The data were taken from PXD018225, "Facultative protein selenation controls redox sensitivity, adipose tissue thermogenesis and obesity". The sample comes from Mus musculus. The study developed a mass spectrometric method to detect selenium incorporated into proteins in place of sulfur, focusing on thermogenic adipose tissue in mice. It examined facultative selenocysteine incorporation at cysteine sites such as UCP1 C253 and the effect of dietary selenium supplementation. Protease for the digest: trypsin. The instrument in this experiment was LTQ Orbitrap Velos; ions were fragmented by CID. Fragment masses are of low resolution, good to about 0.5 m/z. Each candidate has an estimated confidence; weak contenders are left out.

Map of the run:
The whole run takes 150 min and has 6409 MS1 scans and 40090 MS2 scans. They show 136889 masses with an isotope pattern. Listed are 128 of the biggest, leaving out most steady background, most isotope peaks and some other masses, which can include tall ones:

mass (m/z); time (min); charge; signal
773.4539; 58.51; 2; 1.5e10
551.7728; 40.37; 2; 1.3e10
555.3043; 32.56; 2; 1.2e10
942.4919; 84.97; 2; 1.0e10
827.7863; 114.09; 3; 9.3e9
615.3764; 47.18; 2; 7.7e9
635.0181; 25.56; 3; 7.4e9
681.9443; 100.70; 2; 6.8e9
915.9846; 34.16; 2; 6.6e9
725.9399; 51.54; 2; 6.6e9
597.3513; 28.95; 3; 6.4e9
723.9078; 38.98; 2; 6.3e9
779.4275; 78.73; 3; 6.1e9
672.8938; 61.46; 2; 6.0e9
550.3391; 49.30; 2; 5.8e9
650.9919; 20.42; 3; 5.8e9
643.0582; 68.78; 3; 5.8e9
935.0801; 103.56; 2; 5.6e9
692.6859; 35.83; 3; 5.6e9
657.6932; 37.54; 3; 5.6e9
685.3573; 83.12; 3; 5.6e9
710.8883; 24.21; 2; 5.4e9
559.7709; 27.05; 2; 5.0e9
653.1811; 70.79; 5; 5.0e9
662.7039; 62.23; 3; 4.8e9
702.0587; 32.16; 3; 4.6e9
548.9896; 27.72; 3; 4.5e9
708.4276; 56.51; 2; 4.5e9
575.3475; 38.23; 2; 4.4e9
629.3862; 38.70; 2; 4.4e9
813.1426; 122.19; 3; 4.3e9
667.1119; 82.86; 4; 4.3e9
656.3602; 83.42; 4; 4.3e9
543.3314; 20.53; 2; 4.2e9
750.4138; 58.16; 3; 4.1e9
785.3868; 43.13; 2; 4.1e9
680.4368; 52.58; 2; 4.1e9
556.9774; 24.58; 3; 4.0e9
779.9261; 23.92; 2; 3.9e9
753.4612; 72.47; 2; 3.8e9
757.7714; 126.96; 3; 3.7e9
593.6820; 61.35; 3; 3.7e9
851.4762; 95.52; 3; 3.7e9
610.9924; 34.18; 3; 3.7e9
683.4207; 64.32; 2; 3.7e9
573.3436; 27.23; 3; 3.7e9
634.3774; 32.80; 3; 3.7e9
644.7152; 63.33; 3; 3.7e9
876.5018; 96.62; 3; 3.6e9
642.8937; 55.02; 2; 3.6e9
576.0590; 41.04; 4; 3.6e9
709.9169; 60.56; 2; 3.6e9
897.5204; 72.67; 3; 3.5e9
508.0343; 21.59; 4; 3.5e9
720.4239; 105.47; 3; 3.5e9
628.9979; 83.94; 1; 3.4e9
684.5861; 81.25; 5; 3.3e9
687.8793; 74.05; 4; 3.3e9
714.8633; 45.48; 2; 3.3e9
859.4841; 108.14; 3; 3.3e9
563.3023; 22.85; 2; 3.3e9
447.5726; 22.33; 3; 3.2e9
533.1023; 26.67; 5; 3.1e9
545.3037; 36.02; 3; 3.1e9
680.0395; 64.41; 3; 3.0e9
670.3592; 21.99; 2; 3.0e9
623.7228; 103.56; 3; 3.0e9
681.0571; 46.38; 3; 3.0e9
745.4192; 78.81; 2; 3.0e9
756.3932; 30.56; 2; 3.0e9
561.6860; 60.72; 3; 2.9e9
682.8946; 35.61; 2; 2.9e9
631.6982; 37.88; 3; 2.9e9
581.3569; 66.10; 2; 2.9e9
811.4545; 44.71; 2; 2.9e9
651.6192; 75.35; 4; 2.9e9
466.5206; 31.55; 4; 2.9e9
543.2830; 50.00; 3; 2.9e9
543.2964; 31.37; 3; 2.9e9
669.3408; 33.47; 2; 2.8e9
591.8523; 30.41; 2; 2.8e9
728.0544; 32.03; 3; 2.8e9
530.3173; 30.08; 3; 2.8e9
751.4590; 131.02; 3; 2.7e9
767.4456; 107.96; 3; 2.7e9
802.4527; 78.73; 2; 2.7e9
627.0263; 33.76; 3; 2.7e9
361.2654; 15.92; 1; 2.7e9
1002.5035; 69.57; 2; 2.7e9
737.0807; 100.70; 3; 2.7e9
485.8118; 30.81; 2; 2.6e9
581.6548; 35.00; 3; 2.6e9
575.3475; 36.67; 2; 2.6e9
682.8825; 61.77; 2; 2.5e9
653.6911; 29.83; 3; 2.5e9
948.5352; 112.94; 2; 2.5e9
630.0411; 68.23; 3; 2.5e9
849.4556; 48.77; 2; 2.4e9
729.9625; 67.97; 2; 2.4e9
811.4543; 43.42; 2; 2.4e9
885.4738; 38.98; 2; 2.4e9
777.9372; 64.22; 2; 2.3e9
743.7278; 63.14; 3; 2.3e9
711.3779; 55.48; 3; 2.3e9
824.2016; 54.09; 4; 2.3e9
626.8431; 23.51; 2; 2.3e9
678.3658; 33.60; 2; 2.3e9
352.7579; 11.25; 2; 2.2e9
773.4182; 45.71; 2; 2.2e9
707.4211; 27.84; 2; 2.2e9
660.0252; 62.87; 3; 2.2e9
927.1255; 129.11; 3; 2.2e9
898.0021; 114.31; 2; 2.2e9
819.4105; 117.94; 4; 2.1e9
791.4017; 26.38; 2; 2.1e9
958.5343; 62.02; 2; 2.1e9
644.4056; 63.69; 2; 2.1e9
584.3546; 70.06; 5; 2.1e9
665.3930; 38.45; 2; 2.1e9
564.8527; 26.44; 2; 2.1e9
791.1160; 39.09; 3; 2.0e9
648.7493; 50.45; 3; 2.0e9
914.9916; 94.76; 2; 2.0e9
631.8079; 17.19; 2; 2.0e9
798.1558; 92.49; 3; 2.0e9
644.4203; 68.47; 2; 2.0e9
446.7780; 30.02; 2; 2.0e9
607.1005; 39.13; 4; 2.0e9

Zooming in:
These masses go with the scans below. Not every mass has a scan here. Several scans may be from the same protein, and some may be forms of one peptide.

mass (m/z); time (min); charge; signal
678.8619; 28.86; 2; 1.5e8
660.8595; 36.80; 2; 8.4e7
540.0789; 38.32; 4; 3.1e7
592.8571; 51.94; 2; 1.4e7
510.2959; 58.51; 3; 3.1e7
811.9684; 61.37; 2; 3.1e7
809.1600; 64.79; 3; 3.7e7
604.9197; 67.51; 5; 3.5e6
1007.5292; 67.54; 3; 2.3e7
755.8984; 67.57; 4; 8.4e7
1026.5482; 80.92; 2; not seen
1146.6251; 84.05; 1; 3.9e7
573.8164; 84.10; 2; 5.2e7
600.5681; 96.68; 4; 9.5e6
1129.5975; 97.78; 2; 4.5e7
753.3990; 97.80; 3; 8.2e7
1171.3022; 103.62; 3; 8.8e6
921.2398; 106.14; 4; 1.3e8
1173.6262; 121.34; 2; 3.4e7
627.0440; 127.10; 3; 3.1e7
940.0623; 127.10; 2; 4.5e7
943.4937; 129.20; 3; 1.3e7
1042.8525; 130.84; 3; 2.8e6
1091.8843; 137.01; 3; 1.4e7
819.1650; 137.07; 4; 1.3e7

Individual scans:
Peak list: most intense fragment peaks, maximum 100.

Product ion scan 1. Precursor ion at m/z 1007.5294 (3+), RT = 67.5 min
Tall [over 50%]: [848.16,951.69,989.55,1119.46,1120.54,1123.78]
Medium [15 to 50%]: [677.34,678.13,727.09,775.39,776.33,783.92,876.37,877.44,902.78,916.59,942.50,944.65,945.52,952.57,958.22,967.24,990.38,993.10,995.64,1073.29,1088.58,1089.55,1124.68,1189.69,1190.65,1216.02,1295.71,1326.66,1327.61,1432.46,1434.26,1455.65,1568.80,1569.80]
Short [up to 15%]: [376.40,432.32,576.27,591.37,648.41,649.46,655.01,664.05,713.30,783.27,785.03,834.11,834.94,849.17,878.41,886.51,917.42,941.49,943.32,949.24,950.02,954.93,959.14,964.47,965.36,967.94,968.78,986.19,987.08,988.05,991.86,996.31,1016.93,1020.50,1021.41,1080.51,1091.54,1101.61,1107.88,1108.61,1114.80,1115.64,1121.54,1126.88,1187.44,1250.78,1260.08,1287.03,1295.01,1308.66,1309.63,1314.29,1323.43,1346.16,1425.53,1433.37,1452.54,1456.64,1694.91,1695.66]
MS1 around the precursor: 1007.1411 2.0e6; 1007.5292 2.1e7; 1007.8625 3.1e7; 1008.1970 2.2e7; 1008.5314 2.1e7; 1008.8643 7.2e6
First choice: [TMT6plex]-TTPMDSTGVPHVLEHTVLC[Nethylmaleimide]GSQK[TMT6plex] (99%)
Protein: Presequence protease, mitochondrial (Pitrm1, Q8K411)
Annotation: y1 at 376.40, b2 at 432.32, y3 at 591.37, y4 at 648.41, y9++ at 664.05, b11++ at 677.34, b12++ at 727.09, b5 at 775.39, b5 M+1 at 776.33, b13++ at 783.27, b14++ at 848.16, y5 at 876.37, y5 M+1 at 877.44, b15++ at 916.59, y14-H2O++ at 942.50, y14++ at 951.69, b16-H2O++ at 958.22, b16++ at 967.24, y6 at 989.55, y6 M+1 at 990.38, b8 at 1020.50, b18++ at 1073.29, y7 at 1088.58, y7 M+1 at 1089.55, a9 at 1091.54, b9-H2O at 1101.61, b9 at 1119.46, b9 M+1 at 1120.54, y18++ at 1123.78, y8 at 1189.69, y8 M+1 at 1190.65, y21++ at 1295.01, y9-H2O at 1308.66, y9-NH3 at 1309.63, b22-H2O++ at 1314.29, b22++ at 1323.43, y9 at 1326.66, y9 M+1 at 1327.61, y22++ at 1346.16, y10 at 1455.65, y10 M+1 at 1456.64, y11 at 1568.80, y11 M+1 at 1569.80, b14 at 1694.91

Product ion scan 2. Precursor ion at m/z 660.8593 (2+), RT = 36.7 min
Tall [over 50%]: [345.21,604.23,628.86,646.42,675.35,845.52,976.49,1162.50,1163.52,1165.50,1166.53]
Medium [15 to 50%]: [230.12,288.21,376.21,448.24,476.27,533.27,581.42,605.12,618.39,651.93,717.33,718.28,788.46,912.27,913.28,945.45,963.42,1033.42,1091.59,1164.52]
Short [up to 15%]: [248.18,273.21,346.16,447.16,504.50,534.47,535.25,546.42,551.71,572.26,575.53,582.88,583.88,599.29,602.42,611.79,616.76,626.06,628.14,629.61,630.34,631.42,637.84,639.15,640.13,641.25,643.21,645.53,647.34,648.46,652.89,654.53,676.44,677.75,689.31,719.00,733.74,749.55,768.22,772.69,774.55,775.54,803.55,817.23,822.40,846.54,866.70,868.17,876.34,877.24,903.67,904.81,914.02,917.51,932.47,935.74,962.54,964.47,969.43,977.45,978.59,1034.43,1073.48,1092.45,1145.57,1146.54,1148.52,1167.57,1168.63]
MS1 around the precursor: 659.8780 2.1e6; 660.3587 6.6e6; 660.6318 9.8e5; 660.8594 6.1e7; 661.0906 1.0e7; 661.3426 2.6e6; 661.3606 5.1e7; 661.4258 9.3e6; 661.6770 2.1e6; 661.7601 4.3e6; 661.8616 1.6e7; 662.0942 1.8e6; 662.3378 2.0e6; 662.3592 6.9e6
First choice: [TMT6plex]-DMGLAC[Nethylmaleimide]K[TMT6plex] (99%)
Protein: Cytochrome c oxidase assembly factor 7 (Coa7, Q921H9)
Annotation: b1 at 345.21, y1 at 376.21, a2 at 448.24, b2 at 476.27, b3 at 533.27, b3 M+1 at 534.47, y2 at 604.23, y2 M+1 at 605.12, a4 at 618.39, b4 at 646.42, b4 M+1 at 647.34, precursor-H2O++ at 651.93, y3 at 675.35, y3 M+1 at 676.44, b5 at 717.33, y4 at 788.46, y5 at 845.52, y5 M+1 at 846.54, b6 at 945.45, y6 at 976.49, y6 M+1 at 977.45

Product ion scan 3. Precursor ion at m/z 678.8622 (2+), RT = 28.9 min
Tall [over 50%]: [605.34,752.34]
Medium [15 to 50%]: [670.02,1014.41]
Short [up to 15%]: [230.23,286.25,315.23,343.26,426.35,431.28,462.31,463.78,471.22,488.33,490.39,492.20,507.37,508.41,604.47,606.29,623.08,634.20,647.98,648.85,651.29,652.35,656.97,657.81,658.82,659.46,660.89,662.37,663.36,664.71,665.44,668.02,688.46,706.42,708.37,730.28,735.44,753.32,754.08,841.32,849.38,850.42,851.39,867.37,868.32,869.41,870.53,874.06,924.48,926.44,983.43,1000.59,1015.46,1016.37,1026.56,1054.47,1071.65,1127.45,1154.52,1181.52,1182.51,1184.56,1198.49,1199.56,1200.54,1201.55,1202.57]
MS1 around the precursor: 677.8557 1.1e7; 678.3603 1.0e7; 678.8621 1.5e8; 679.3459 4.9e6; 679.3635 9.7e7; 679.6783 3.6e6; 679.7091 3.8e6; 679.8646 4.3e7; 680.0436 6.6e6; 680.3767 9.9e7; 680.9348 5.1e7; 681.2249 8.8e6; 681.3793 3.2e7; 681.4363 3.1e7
First choice: [TMT6plex]-IFDTYGGAQR (99%)
Protein: ELMO domain-containing protein 2 (Elmod2, Q8BGF6)
Annotation: a1 at 315.23, b1 at 343.26, y4 at 431.28, y5 at 488.33, b2 at 490.39, b3 at 605.34, b3 M+1 at 606.29, y6 at 651.29, y6 M+1 at 652.35, precursor-H2O++ at 670.02, b4 at 706.42, y7 at 752.34, y7 M+1 at 753.32, y8-H2O at 849.38, b5-H2O at 851.39, y8 at 867.37, y8 M+1 at 868.32, b5 at 869.41, b5 M+1 at 870.53, b6 at 926.44, b7 at 983.43, y9 at 1014.41, y9 M+1 at 1015.46, b8 at 1054.47, b9 at 1182.51

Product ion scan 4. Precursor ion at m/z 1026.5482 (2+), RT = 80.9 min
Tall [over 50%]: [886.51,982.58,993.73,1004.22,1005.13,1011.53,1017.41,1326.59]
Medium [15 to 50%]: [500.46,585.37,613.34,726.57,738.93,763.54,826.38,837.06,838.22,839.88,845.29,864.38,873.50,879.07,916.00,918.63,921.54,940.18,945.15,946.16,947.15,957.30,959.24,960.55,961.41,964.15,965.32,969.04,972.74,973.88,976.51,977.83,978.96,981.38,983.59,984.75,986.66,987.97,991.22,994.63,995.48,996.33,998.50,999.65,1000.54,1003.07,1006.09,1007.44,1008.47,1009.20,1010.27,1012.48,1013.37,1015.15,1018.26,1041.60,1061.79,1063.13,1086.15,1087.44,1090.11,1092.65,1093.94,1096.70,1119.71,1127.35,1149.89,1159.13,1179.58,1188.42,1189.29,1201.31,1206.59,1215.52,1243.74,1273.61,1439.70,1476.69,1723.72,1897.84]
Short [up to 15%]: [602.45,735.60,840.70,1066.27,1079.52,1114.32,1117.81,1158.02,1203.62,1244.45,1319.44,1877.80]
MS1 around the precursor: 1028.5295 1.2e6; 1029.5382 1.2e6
First choice: [TMT6plex]-VGNILFSVETQTTEER (99%)
Protein: Tetratricopeptide repeat domain 13 (Ttc13, A0A1L1SSC7)
Annotation: a4 at 585.37, b4 at 613.34, b5 at 726.57, y7 at 864.38, b6 at 873.50, b7 at 960.55, b7 M+1 at 961.41, precursor-H2O++ at 1017.41, b8-H2O at 1041.60, y9 at 1092.65, y10 at 1179.58, y11 at 1326.59, y12 at 1439.70, y15 at 1723.72

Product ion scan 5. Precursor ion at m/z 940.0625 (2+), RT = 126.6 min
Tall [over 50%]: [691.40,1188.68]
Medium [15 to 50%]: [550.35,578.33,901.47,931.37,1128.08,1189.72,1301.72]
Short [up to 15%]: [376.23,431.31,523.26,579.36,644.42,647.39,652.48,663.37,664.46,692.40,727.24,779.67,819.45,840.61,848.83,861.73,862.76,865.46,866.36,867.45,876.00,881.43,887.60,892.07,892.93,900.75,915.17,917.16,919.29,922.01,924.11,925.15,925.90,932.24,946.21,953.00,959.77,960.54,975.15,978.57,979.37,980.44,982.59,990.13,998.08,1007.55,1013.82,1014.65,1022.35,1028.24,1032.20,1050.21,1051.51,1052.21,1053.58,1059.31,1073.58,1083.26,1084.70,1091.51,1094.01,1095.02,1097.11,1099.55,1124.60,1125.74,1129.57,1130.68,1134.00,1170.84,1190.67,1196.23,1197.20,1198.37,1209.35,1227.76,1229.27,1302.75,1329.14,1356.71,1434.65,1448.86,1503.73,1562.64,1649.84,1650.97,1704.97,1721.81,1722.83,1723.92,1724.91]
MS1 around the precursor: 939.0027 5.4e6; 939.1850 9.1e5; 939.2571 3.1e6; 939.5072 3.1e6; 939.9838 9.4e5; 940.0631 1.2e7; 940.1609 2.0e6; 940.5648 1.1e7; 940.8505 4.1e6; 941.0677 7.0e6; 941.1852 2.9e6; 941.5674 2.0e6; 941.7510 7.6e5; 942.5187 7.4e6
First choice: [TMT6plex]-SNFLPLLNVEFK[TMT6plex] (99%)
Protein: DENN domain-containing protein 4C (Dennd4c, A6H8H2)
Annotation: y1 at 376.23, b2 at 431.31, y2 at 523.26, a3 at 550.35, b3 at 578.33, b3 M+1 at 579.36, y3 at 652.48, a4 at 663.37, b4 at 691.40, b4 M+1 at 692.40, y5 at 865.46, y5 M+1 at 866.36, b6 at 901.47, y6 at 978.57, b7 at 1014.65, y7-H2O at 1073.58, y8 at 1188.68, y8 M+1 at 1189.72, b9 at 1227.76, y9 at 1301.72, y9 M+1 at 1302.75, b10 at 1356.71, y10 at 1448.86, b11 at 1503.73

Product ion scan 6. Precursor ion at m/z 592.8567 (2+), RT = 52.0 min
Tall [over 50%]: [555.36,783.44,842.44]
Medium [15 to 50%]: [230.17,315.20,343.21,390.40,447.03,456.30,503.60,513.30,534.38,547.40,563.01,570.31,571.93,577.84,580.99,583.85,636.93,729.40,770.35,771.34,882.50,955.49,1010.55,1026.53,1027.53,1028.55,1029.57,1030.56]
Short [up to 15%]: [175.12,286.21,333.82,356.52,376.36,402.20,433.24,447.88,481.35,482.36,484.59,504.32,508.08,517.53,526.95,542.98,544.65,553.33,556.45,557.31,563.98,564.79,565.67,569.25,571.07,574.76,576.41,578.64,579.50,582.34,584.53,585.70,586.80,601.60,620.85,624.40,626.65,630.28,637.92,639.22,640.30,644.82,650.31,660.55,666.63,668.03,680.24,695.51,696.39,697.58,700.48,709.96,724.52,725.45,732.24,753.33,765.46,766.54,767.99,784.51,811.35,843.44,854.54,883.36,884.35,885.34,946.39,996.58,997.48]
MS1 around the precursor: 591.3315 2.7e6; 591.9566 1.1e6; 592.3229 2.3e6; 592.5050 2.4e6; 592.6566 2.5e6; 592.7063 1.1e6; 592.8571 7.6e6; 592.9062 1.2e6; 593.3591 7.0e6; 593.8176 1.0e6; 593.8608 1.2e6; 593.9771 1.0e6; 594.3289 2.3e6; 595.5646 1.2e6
First choice: [TMT6plex]-ILVC[Nethylmaleimide]VQR (90%) / [TMT6plex]-LLVC[Nethylmaleimide]VQR (5%)
Protein: Ribosome quality control complex subunit NEMF (Nemf, Q8CCP0) (or a close relative)
Annotation (top candidate): y1 at 175.12, a1 at 315.20, b1 at 343.21, y3 at 402.20, b2 at 456.30, b3 at 555.36, b3 M+1 at 556.45, precursor-H2O++ at 583.85, y4 at 630.28, y5 at 729.40, b4-H2O at 765.46, b4 at 783.44, b4 M+1 at 784.51, y6 at 842.44, y6 M+1 at 843.44, a5 at 854.54, b5 at 882.50, b5 M+1 at 883.36, b6 at 1010.55

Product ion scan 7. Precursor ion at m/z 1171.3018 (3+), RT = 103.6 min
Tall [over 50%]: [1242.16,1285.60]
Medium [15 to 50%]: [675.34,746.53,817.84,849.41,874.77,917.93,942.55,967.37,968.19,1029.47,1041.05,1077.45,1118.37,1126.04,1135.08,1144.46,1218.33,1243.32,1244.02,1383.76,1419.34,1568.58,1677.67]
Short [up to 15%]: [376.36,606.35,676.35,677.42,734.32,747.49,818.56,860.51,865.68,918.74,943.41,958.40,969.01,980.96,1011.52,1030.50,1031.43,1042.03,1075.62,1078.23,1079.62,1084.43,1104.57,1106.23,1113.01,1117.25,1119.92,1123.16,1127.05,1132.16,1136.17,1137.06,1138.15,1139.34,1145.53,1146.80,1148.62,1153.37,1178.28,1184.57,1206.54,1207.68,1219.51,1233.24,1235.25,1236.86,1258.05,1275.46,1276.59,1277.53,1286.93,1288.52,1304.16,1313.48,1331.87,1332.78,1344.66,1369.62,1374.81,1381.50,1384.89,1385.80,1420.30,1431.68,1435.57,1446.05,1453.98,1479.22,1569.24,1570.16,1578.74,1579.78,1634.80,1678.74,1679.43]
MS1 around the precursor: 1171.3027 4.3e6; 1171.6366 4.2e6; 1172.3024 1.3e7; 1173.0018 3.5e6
First choice: [TMT6plex]-FTQQDIDEAK[TMT6plex]LSVFSTVDSPVAPSDK[TMT6plex] (99%)
Protein: Presequence protease, mitochondrial (Pitrm1, Q8K411)
Annotation: y1 at 376.36, b3 at 606.35, y4 at 675.34, y4 M+1 at 676.35, b4 at 734.32, y5 at 746.53, y5 M+1 at 747.49, b10++ at 817.84, b5 at 849.41, b12++ at 917.93, y7 at 942.55, y7 M+1 at 943.41, b13++ at 967.37, y8-H2O at 1011.52, y8 at 1029.47, y8 M+1 at 1030.50, b14++ at 1041.05, b15-H2O++ at 1075.62, b7 at 1077.45, b15++ at 1084.43, y17++ at 1118.37, b16-H2O++ at 1126.04, b16++ at 1135.08, y9 at 1144.46, y9 M+1 at 1145.53, b17++ at 1184.57, b8 at 1206.54, b8 M+1 at 1207.68, y19++ at 1218.33, b18-H2O++ at 1233.24, b18++ at 1242.16, y20++ at 1275.46, b19-H2O++ at 1276.59, b19++ at 1285.60, y11 at 1344.66, b21++ at 1383.76, b22++ at 1419.34, y12 at 1431.68, y23++ at 1453.98, b25++ at 1569.24, y13 at 1578.74, y13 M+1 at 1579.78, b10 at 1634.80, y14 at 1677.67, y14 M+1 at 1678.74

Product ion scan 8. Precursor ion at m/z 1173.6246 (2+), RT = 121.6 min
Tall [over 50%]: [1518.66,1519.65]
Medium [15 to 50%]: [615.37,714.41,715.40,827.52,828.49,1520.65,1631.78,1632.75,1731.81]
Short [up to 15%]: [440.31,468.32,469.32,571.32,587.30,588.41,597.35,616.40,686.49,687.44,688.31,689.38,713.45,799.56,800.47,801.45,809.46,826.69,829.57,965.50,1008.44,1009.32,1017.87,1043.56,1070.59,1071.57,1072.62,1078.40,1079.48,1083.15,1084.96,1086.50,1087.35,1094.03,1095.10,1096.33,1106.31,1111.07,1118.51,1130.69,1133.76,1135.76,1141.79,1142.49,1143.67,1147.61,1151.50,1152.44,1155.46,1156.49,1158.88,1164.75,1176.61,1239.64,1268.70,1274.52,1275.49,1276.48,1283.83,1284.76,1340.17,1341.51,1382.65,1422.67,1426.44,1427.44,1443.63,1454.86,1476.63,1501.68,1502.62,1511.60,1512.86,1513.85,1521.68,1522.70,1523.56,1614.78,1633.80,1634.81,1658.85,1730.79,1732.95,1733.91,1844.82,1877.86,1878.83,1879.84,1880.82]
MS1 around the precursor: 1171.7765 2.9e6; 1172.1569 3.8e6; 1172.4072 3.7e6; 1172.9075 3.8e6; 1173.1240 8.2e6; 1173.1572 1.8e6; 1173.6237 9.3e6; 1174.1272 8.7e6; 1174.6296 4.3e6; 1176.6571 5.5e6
First choice: [TMT6plex]-THFVLPFPVN[Deamidated]YIGEC[Nethylmaleimide]VR (85%)
Protein: Presequence protease, mitochondrial (Pitrm1, Q8K411)
Annotation: a2 at 440.31, b2 at 468.32, b2 M+1 at 469.32, a3 at 587.30, b3 at 615.37, b3 M+1 at 616.40, a4 at 686.49, y5 at 688.31, b4 at 714.41, b4 M+1 at 715.40, a5 at 799.56, b5 at 827.52, b5 M+1 at 828.49, y16++ at 1008.44, b7 at 1071.57, precursor-H2O++ at 1164.75, y10 at 1275.49, y10 M+1 at 1276.48, y11 at 1422.67, y12-NH3 at 1502.62, y12 at 1519.65, y12 M+1 at 1520.65, y13-H2O at 1614.78, y13 at 1632.75, y13 M+1 at 1633.80, b12 at 1658.85, y14 at 1731.81, y14 M+1 at 1732.95, b14 at 1844.82, y15 at 1878.83, y15 M+1 at 1879.84

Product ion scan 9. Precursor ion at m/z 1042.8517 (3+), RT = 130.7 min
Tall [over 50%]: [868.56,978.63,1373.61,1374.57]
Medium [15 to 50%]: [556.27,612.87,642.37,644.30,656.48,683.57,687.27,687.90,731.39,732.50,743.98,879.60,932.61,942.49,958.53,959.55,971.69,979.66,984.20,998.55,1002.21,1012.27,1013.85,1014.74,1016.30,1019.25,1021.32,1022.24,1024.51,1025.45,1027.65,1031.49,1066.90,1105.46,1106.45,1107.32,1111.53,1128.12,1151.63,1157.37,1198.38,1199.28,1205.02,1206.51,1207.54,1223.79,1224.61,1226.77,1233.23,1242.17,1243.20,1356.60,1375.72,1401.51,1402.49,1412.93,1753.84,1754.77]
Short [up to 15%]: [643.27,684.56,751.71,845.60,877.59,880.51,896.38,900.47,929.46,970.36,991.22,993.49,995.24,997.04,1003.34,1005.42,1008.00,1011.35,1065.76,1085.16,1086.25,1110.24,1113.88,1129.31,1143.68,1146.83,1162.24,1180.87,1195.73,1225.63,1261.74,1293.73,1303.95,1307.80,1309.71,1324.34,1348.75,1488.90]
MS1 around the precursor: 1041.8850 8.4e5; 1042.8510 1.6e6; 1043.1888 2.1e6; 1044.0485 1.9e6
First choice: [TMT6plex]-SPLDPDSGLLSC[Nethylmaleimide]TLPNGFGGLSGPEGER (90%)
Protein: Sentrin-specific protease 3 (Senp3, Q9EP97)
Annotation: b10++ at 612.87, b4 at 642.37, b4 M+1 at 643.27, y6 at 644.30, y14++ at 687.27, y7 at 731.39, y7 M+1 at 732.50, y15++ at 743.98, b14-H2O++ at 868.56, b14++ at 877.59, y10 at 958.53, y10 M+1 at 959.55, b8 at 998.55, y11 at 1105.46, b9 at 1111.53, b10 at 1224.61, b10 M+1 at 1225.63, b22-H2O++ at 1233.23, b22++ at 1242.17, b23-H2O++ at 1261.74, y14 at 1373.61, y14 M+1 at 1374.57, b14 at 1753.84, b14 M+1 at 1754.77

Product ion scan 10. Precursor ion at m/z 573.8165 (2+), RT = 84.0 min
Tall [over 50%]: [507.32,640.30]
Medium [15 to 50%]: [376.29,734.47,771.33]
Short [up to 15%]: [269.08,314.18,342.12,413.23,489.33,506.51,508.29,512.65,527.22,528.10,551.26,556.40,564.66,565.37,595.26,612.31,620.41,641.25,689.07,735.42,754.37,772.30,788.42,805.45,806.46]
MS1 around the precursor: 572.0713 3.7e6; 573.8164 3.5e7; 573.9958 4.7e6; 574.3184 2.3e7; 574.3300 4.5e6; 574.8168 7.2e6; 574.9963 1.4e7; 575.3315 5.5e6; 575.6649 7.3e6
First choice: C[Nethylmaleimide]IANIMK[TMT6plex] (99%)
Protein: ELMO domain-containing protein 2 (Elmod2, Q8BGF6)
Annotation: a2 at 314.18, b2 at 342.12, y1 at 376.29, b3 at 413.23, y2 at 507.32, y2 M+1 at 508.29, b4 at 527.22, b4 M+1 at 528.10, precursor-H2O++ at 564.66, a5 at 612.31, y3 at 620.41, b5 at 640.30, b5 M+1 at 641.25, y4 at 734.47, y4 M+1 at 735.42, b6 at 771.33, b6 M+1 at 772.30, y5 at 805.45, y5 M+1 at 806.46

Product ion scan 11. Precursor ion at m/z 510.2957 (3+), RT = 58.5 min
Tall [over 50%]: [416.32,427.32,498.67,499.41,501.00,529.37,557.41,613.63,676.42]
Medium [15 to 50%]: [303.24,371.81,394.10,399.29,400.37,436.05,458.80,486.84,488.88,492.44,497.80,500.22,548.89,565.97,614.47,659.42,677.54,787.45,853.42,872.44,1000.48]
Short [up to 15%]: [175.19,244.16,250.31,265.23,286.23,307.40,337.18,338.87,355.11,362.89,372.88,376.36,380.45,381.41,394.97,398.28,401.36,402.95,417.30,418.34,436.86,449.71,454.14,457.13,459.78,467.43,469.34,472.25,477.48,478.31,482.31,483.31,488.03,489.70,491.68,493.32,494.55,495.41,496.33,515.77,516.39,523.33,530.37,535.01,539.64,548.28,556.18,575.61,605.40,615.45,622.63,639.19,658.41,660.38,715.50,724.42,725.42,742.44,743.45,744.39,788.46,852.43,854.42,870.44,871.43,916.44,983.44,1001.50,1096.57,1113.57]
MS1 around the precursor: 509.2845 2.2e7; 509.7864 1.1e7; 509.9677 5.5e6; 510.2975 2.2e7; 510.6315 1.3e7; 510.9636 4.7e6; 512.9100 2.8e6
First choice: [TMT6plex]-IIGTQEQLNQR (90%) / [TMT6plex]-IIGTQEQNLQR (5%)
Protein: Spectrin beta chain (Sptbn2, Q68FG2)
Annotation (top candidate): y1 at 175.19, y2 at 303.24, b5-H2O++ at 362.89, b5++ at 371.81, y6++ at 394.10, y3-H2O at 399.29, b6-H2O++ at 427.32, b3-H2O at 495.41, b9++ at 613.63, y5 at 658.41, b5-H2O at 724.42, b5-H2O M+1 at 725.42, b5 at 742.44, b5 M+1 at 743.45, y6 at 787.45, y6 M+1 at 788.46, b6 at 871.43

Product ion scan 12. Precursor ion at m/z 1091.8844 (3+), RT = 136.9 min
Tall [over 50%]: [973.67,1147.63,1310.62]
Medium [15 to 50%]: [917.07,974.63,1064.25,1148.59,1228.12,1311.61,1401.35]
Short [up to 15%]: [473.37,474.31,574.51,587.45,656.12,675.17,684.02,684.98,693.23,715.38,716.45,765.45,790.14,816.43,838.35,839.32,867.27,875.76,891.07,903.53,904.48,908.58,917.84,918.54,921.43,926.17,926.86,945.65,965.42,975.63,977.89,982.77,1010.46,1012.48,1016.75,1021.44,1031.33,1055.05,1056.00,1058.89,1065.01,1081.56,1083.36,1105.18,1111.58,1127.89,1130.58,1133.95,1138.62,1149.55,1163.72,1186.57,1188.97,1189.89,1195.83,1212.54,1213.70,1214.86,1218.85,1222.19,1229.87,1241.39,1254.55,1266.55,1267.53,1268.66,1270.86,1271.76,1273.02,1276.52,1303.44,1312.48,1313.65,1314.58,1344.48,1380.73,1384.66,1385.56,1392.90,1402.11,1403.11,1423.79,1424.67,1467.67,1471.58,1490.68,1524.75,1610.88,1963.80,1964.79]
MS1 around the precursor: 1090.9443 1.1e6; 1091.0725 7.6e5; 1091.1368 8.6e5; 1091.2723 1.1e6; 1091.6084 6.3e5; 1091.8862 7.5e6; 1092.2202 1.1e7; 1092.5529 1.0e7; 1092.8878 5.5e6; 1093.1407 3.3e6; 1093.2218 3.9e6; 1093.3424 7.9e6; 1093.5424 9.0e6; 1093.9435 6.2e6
First choice: [TMT6plex]-SLSTFMNAMTASDYTIYPFSTQNPK[TMT6plex] (99%)
Protein: Presequence protease, mitochondrial (Pitrm1, Q8K411)
Annotation: y2 at 473.37, y2 M+1 at 474.31, y8++ at 574.51, y3 at 587.45, y9++ at 656.12, y4 at 715.38, b5 at 765.45, y5 at 816.43, b14++ at 875.76, y6 at 903.53, y6 M+1 at 904.48, b15-H2O++ at 917.07, b15++ at 926.17, y14++ at 945.65, b16-H2O++ at 973.67, b7 at 1010.46, b17-H2O++ at 1055.05, b17++ at 1064.25, b8 at 1081.56, y8-NH3 at 1130.58, y8 at 1147.63, y8 M+1 at 1148.59, b9 at 1212.54, y9 at 1310.62, y9 M+1 at 1311.61, b11 at 1384.66, b11 M+1 at 1385.56, b23++ at 1401.35, y10 at 1423.79, y10 M+1 at 1424.67, y11 at 1524.75, b16 at 1963.80, b16 M+1 at 1964.79

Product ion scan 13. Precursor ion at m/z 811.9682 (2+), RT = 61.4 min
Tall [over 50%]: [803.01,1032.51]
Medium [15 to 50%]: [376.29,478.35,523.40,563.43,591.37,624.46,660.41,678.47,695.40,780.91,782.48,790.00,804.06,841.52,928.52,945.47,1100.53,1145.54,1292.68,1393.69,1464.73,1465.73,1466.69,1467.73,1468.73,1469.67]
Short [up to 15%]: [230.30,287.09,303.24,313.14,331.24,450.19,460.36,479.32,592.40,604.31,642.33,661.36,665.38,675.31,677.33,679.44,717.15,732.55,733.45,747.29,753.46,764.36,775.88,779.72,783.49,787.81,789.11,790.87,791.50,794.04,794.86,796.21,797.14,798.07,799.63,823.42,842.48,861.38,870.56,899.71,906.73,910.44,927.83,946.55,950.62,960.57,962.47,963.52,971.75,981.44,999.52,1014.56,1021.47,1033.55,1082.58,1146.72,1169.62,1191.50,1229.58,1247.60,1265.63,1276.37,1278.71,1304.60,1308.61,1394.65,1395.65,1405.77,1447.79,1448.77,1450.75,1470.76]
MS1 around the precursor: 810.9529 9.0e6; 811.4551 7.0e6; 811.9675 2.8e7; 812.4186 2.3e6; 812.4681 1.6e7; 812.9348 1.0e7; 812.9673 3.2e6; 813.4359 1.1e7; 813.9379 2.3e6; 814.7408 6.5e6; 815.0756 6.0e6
First choice: [TMT6plex]-TFISYSATFK[TMT6plex] (99%)
Protein: Ferroptosis suppressor protein 1 (Aifm2, Q8BUE4)
Annotation: a1 at 303.24, b1 at 331.24, y1 at 376.29, a2 at 450.19, b2-H2O at 460.36, b2 at 478.35, b2 M+1 at 479.32, y2 at 523.40, a3 at 563.43, b3 at 591.37, b3 M+1 at 592.40, y3 at 624.46, b4-H2O at 660.41, b4-H2O M+1 at 661.36, y4-H2O at 677.33, b4 at 678.47, b4 M+1 at 679.44, y4 at 695.40, y5-H2O at 764.36, y5 at 782.48, y5 M+1 at 783.49, precursor-H2O++ at 803.01, b5-H2O at 823.42, b5 at 841.52, b5 M+1 at 842.48, b6-H2O at 910.44, b6 at 928.52, y6 at 945.47, y6 M+1 at 946.55, b7-H2O at 981.44, b7 at 999.52, y7-H2O at 1014.56, y7 at 1032.51, y7 M+1 at 1033.55, b8-H2O at 1082.58, b8 at 1100.53, y8 at 1145.54, y8 M+1 at 1146.72, b9-H2O at 1229.58, b9 at 1247.60, y9 at 1292.68

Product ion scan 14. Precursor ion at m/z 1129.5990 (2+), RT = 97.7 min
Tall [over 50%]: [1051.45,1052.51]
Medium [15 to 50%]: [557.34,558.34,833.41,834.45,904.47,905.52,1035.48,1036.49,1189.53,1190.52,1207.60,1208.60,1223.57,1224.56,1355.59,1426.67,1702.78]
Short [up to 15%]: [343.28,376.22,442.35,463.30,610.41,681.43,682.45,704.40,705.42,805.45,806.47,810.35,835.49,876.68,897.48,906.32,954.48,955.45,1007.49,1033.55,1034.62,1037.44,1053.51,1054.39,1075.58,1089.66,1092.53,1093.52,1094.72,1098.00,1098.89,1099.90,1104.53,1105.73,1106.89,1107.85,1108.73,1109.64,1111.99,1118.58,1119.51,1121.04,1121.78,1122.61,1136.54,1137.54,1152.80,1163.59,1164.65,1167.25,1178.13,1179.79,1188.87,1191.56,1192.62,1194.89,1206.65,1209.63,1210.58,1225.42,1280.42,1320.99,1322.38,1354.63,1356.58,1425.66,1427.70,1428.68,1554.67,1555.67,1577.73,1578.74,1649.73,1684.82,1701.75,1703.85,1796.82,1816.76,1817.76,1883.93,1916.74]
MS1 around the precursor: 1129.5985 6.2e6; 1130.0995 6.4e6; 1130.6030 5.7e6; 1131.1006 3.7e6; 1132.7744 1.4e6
First choice: [TMT6plex]-LVDFEAMTAPGSEAFSK[TMT6plex] (99%)
Protein: Tetratricopeptide repeat domain 13 (Ttc13, A0A1L1SSC7)
Annotation: b1 at 343.28, y1 at 376.22, b2 at 442.35, y2 at 463.30, b3 at 557.34, b3 M+1 at 558.34, y3 at 610.41, y4 at 681.43, y4 M+1 at 682.45, b4 at 704.40, a5 at 805.45, y5 at 810.35, b5 at 833.41, y6 at 897.48, b6 at 904.47, y7 at 954.48, a7 at 1007.49, y8-H2O at 1033.55, b7 at 1035.48, y8 at 1051.45, y9-H2O at 1104.53, b8-H2O at 1118.58, y9 at 1122.61, b8 at 1136.54, b9-H2O at 1189.53, y10-NH3 at 1206.65, b9 at 1207.60, y10 at 1223.57, y11 at 1354.63, y12 at 1425.66, y13 at 1554.67, b13 at 1577.73, y14-NH3 at 1684.82, y14 at 1701.75, y15 at 1816.76

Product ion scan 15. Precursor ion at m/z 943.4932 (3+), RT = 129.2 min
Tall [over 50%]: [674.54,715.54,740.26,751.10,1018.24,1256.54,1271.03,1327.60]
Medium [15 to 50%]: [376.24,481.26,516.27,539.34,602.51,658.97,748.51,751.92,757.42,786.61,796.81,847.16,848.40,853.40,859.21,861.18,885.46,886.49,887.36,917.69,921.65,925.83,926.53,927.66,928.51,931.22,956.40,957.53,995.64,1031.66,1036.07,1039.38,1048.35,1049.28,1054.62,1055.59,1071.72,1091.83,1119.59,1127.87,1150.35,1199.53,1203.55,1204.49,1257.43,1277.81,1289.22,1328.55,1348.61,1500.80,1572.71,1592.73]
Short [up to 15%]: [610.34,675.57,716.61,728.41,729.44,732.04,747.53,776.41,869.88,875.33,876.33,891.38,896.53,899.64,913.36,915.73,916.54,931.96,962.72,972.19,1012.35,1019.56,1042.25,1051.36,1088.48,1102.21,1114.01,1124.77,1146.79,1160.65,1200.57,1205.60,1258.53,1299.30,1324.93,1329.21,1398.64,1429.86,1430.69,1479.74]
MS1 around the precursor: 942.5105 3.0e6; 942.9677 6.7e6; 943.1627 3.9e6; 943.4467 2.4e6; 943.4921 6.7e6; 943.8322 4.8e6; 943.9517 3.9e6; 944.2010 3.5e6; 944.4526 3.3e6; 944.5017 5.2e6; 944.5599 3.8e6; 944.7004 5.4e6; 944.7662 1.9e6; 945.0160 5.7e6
First choice: [TMT6plex]-ATM[Oxidation]NLALAGDILAAGQDAQC[Nethylmaleimide]QLLR via the M+1 peak (30%) / [TMT6plex]-ATM[Oxidation]NLALAGDILAAGQ[Deamidated]DAQC[Nethylmaleimide]QLLR (30%) / [TMT6plex]-ATM[Oxidation]NLALAGDILAAGQDAQ[Deamidated]C[Nethylmaleimide]QLLR (25%)
Protein: Guanine nucleotide-exchange factor SEC12 (Preb, Q9WUQ2)
Annotation (top candidate): b10++ at 602.51, b11++ at 658.97, b12++ at 715.54, b13++ at 751.10, y5 at 757.42, b5 at 776.41, b14++ at 786.61, y6 at 885.46, b17-H2O++ at 927.66, y7 at 956.40, b18++ at 972.19, b8 at 1031.66, b19++ at 1036.07, b9 at 1088.48, b20++ at 1150.35, y9 at 1199.53, y9 M+1 at 1200.57, b10 at 1203.55, y10 at 1256.54, y10 M+1 at 1257.43, b22++ at 1271.03, y11 at 1327.60, y11 M+1 at 1328.55, y12 at 1398.64, b12 at 1429.86, b12 M+1 at 1430.69, b13 at 1500.80

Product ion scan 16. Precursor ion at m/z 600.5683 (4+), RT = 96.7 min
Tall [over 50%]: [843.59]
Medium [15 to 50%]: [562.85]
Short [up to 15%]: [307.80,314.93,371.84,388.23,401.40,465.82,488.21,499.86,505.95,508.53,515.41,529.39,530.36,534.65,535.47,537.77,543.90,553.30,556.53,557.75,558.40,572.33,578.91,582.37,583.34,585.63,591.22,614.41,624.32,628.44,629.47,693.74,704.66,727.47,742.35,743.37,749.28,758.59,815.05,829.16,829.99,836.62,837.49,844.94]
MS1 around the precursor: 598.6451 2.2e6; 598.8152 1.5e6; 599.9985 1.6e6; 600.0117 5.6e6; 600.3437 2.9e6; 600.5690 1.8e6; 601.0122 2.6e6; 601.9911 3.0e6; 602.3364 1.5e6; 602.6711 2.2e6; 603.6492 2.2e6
First choice: [TMT6plex]-GTPEQPQC[Nethylmaleimide]GFSNAVVQILR via the M+1 peak (90%)
Protein: Glutaredoxin-related protein 5, mitochondrial (Glrx5, Q80Y14)
Annotation: y4 at 529.39, y4 M+1 at 530.36, y5 at 628.44, b5 at 742.35, b5 M+1 at 743.37, y14++ at 829.16, b13++ at 836.62

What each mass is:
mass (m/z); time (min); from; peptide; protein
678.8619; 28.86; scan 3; [TMT6plex]-IFDTYGGAQR; Elmod2
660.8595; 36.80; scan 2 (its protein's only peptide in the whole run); [TMT6plex]-DMGLAC[Nethylmaleimide]K[TMT6plex]; Coa7 (rests on one peptide)
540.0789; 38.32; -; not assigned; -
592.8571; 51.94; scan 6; [TMT6plex]-ILVC[Nethylmaleimide]VQR; Nemf (or a close relative)
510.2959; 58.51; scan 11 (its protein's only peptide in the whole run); [TMT6plex]-IIGTQEQLNQR; Sptbn2 (rests on one peptide)
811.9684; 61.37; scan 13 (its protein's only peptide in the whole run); [TMT6plex]-TFISYSATFK[TMT6plex]; Aifm2 (rests on one peptide)
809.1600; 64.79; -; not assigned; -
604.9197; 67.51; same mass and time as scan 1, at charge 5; [TMT6plex]-TTPMDSTGVPHVLEHTVLC[Nethylmaleimide]GSQK[TMT6plex]; Pitrm1
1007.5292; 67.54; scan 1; [TMT6plex]-TTPMDSTGVPHVLEHTVLC[Nethylmaleimide]GSQK[TMT6plex]; Pitrm1
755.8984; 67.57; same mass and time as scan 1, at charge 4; [TMT6plex]-TTPMDSTGVPHVLEHTVLC[Nethylmaleimide]GSQK[TMT6plex]; Pitrm1
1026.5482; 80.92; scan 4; [TMT6plex]-VGNILFSVETQTTEER; Ttc13
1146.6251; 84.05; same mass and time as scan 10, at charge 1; C[Nethylmaleimide]IANIMK[TMT6plex]; Elmod2
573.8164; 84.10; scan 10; C[Nethylmaleimide]IANIMK[TMT6plex]; Elmod2
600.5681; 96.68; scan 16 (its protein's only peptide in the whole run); [TMT6plex]-GTPEQPQC[Nethylmaleimide]GFSNAVVQILR via the M+1 peak; Glrx5 (rests on one peptide)
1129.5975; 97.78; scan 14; [TMT6plex]-LVDFEAMTAPGSEAFSK[TMT6plex]; Ttc13
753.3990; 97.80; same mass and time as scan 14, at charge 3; [TMT6plex]-LVDFEAMTAPGSEAFSK[TMT6plex]; Ttc13
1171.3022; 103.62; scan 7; [TMT6plex]-FTQQDIDEAK[TMT6plex]LSVFSTVDSPVAPSDK[TMT6plex]; Pitrm1
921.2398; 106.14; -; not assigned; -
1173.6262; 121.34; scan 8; [TMT6plex]-THFVLPFPVN[Deamidated]YIGEC[Nethylmaleimide]VR; Pitrm1
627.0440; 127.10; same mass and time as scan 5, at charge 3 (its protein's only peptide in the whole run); [TMT6plex]-SNFLPLLNVEFK[TMT6plex]; Dennd4c (rests on one peptide)
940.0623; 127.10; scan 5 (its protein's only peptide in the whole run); [TMT6plex]-SNFLPLLNVEFK[TMT6plex]; Dennd4c (rests on one peptide)
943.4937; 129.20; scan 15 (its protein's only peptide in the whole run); [TMT6plex]-ATM[Oxidation]NLALAGDILAAGQDAQC[Nethylmaleimide]QLLR via the M+1 peak (uncertain); Preb (rests on one peptide)
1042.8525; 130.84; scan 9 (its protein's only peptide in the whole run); [TMT6plex]-SPLDPDSGLLSC[Nethylmaleimide]TLPNGFGGLSGPEGER; Senp3 (rests on one peptide)
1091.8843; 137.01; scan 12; [TMT6plex]-SLSTFMNAMTASDYTIYPFSTQNPK[TMT6plex]; Pitrm1
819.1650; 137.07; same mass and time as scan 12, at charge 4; [TMT6plex]-SLSTFMNAMTASDYTIYPFSTQNPK[TMT6plex]; Pitrm1

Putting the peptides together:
- Scans 1, 7, 8 and 12: 4 peptides of Presequence protease, mitochondrial (Pitrm1, Q8K411). These scans cover residues 94-116, 130-154, 854-870 and 946-971 of its 1036 residues.
- Scans 3 and 10: 2 peptides of ELMO domain-containing protein 2 (Elmod2, Q8BGF6). These scans cover residues 34-43 and 73-79 of its 293 residues.
- Scans 4 and 14: 2 peptides of Tetratricopeptide repeat domain 13 (Ttc13, A0A1L1SSC7). These scans cover residues 683-698 and 781-797 of its 844 residues.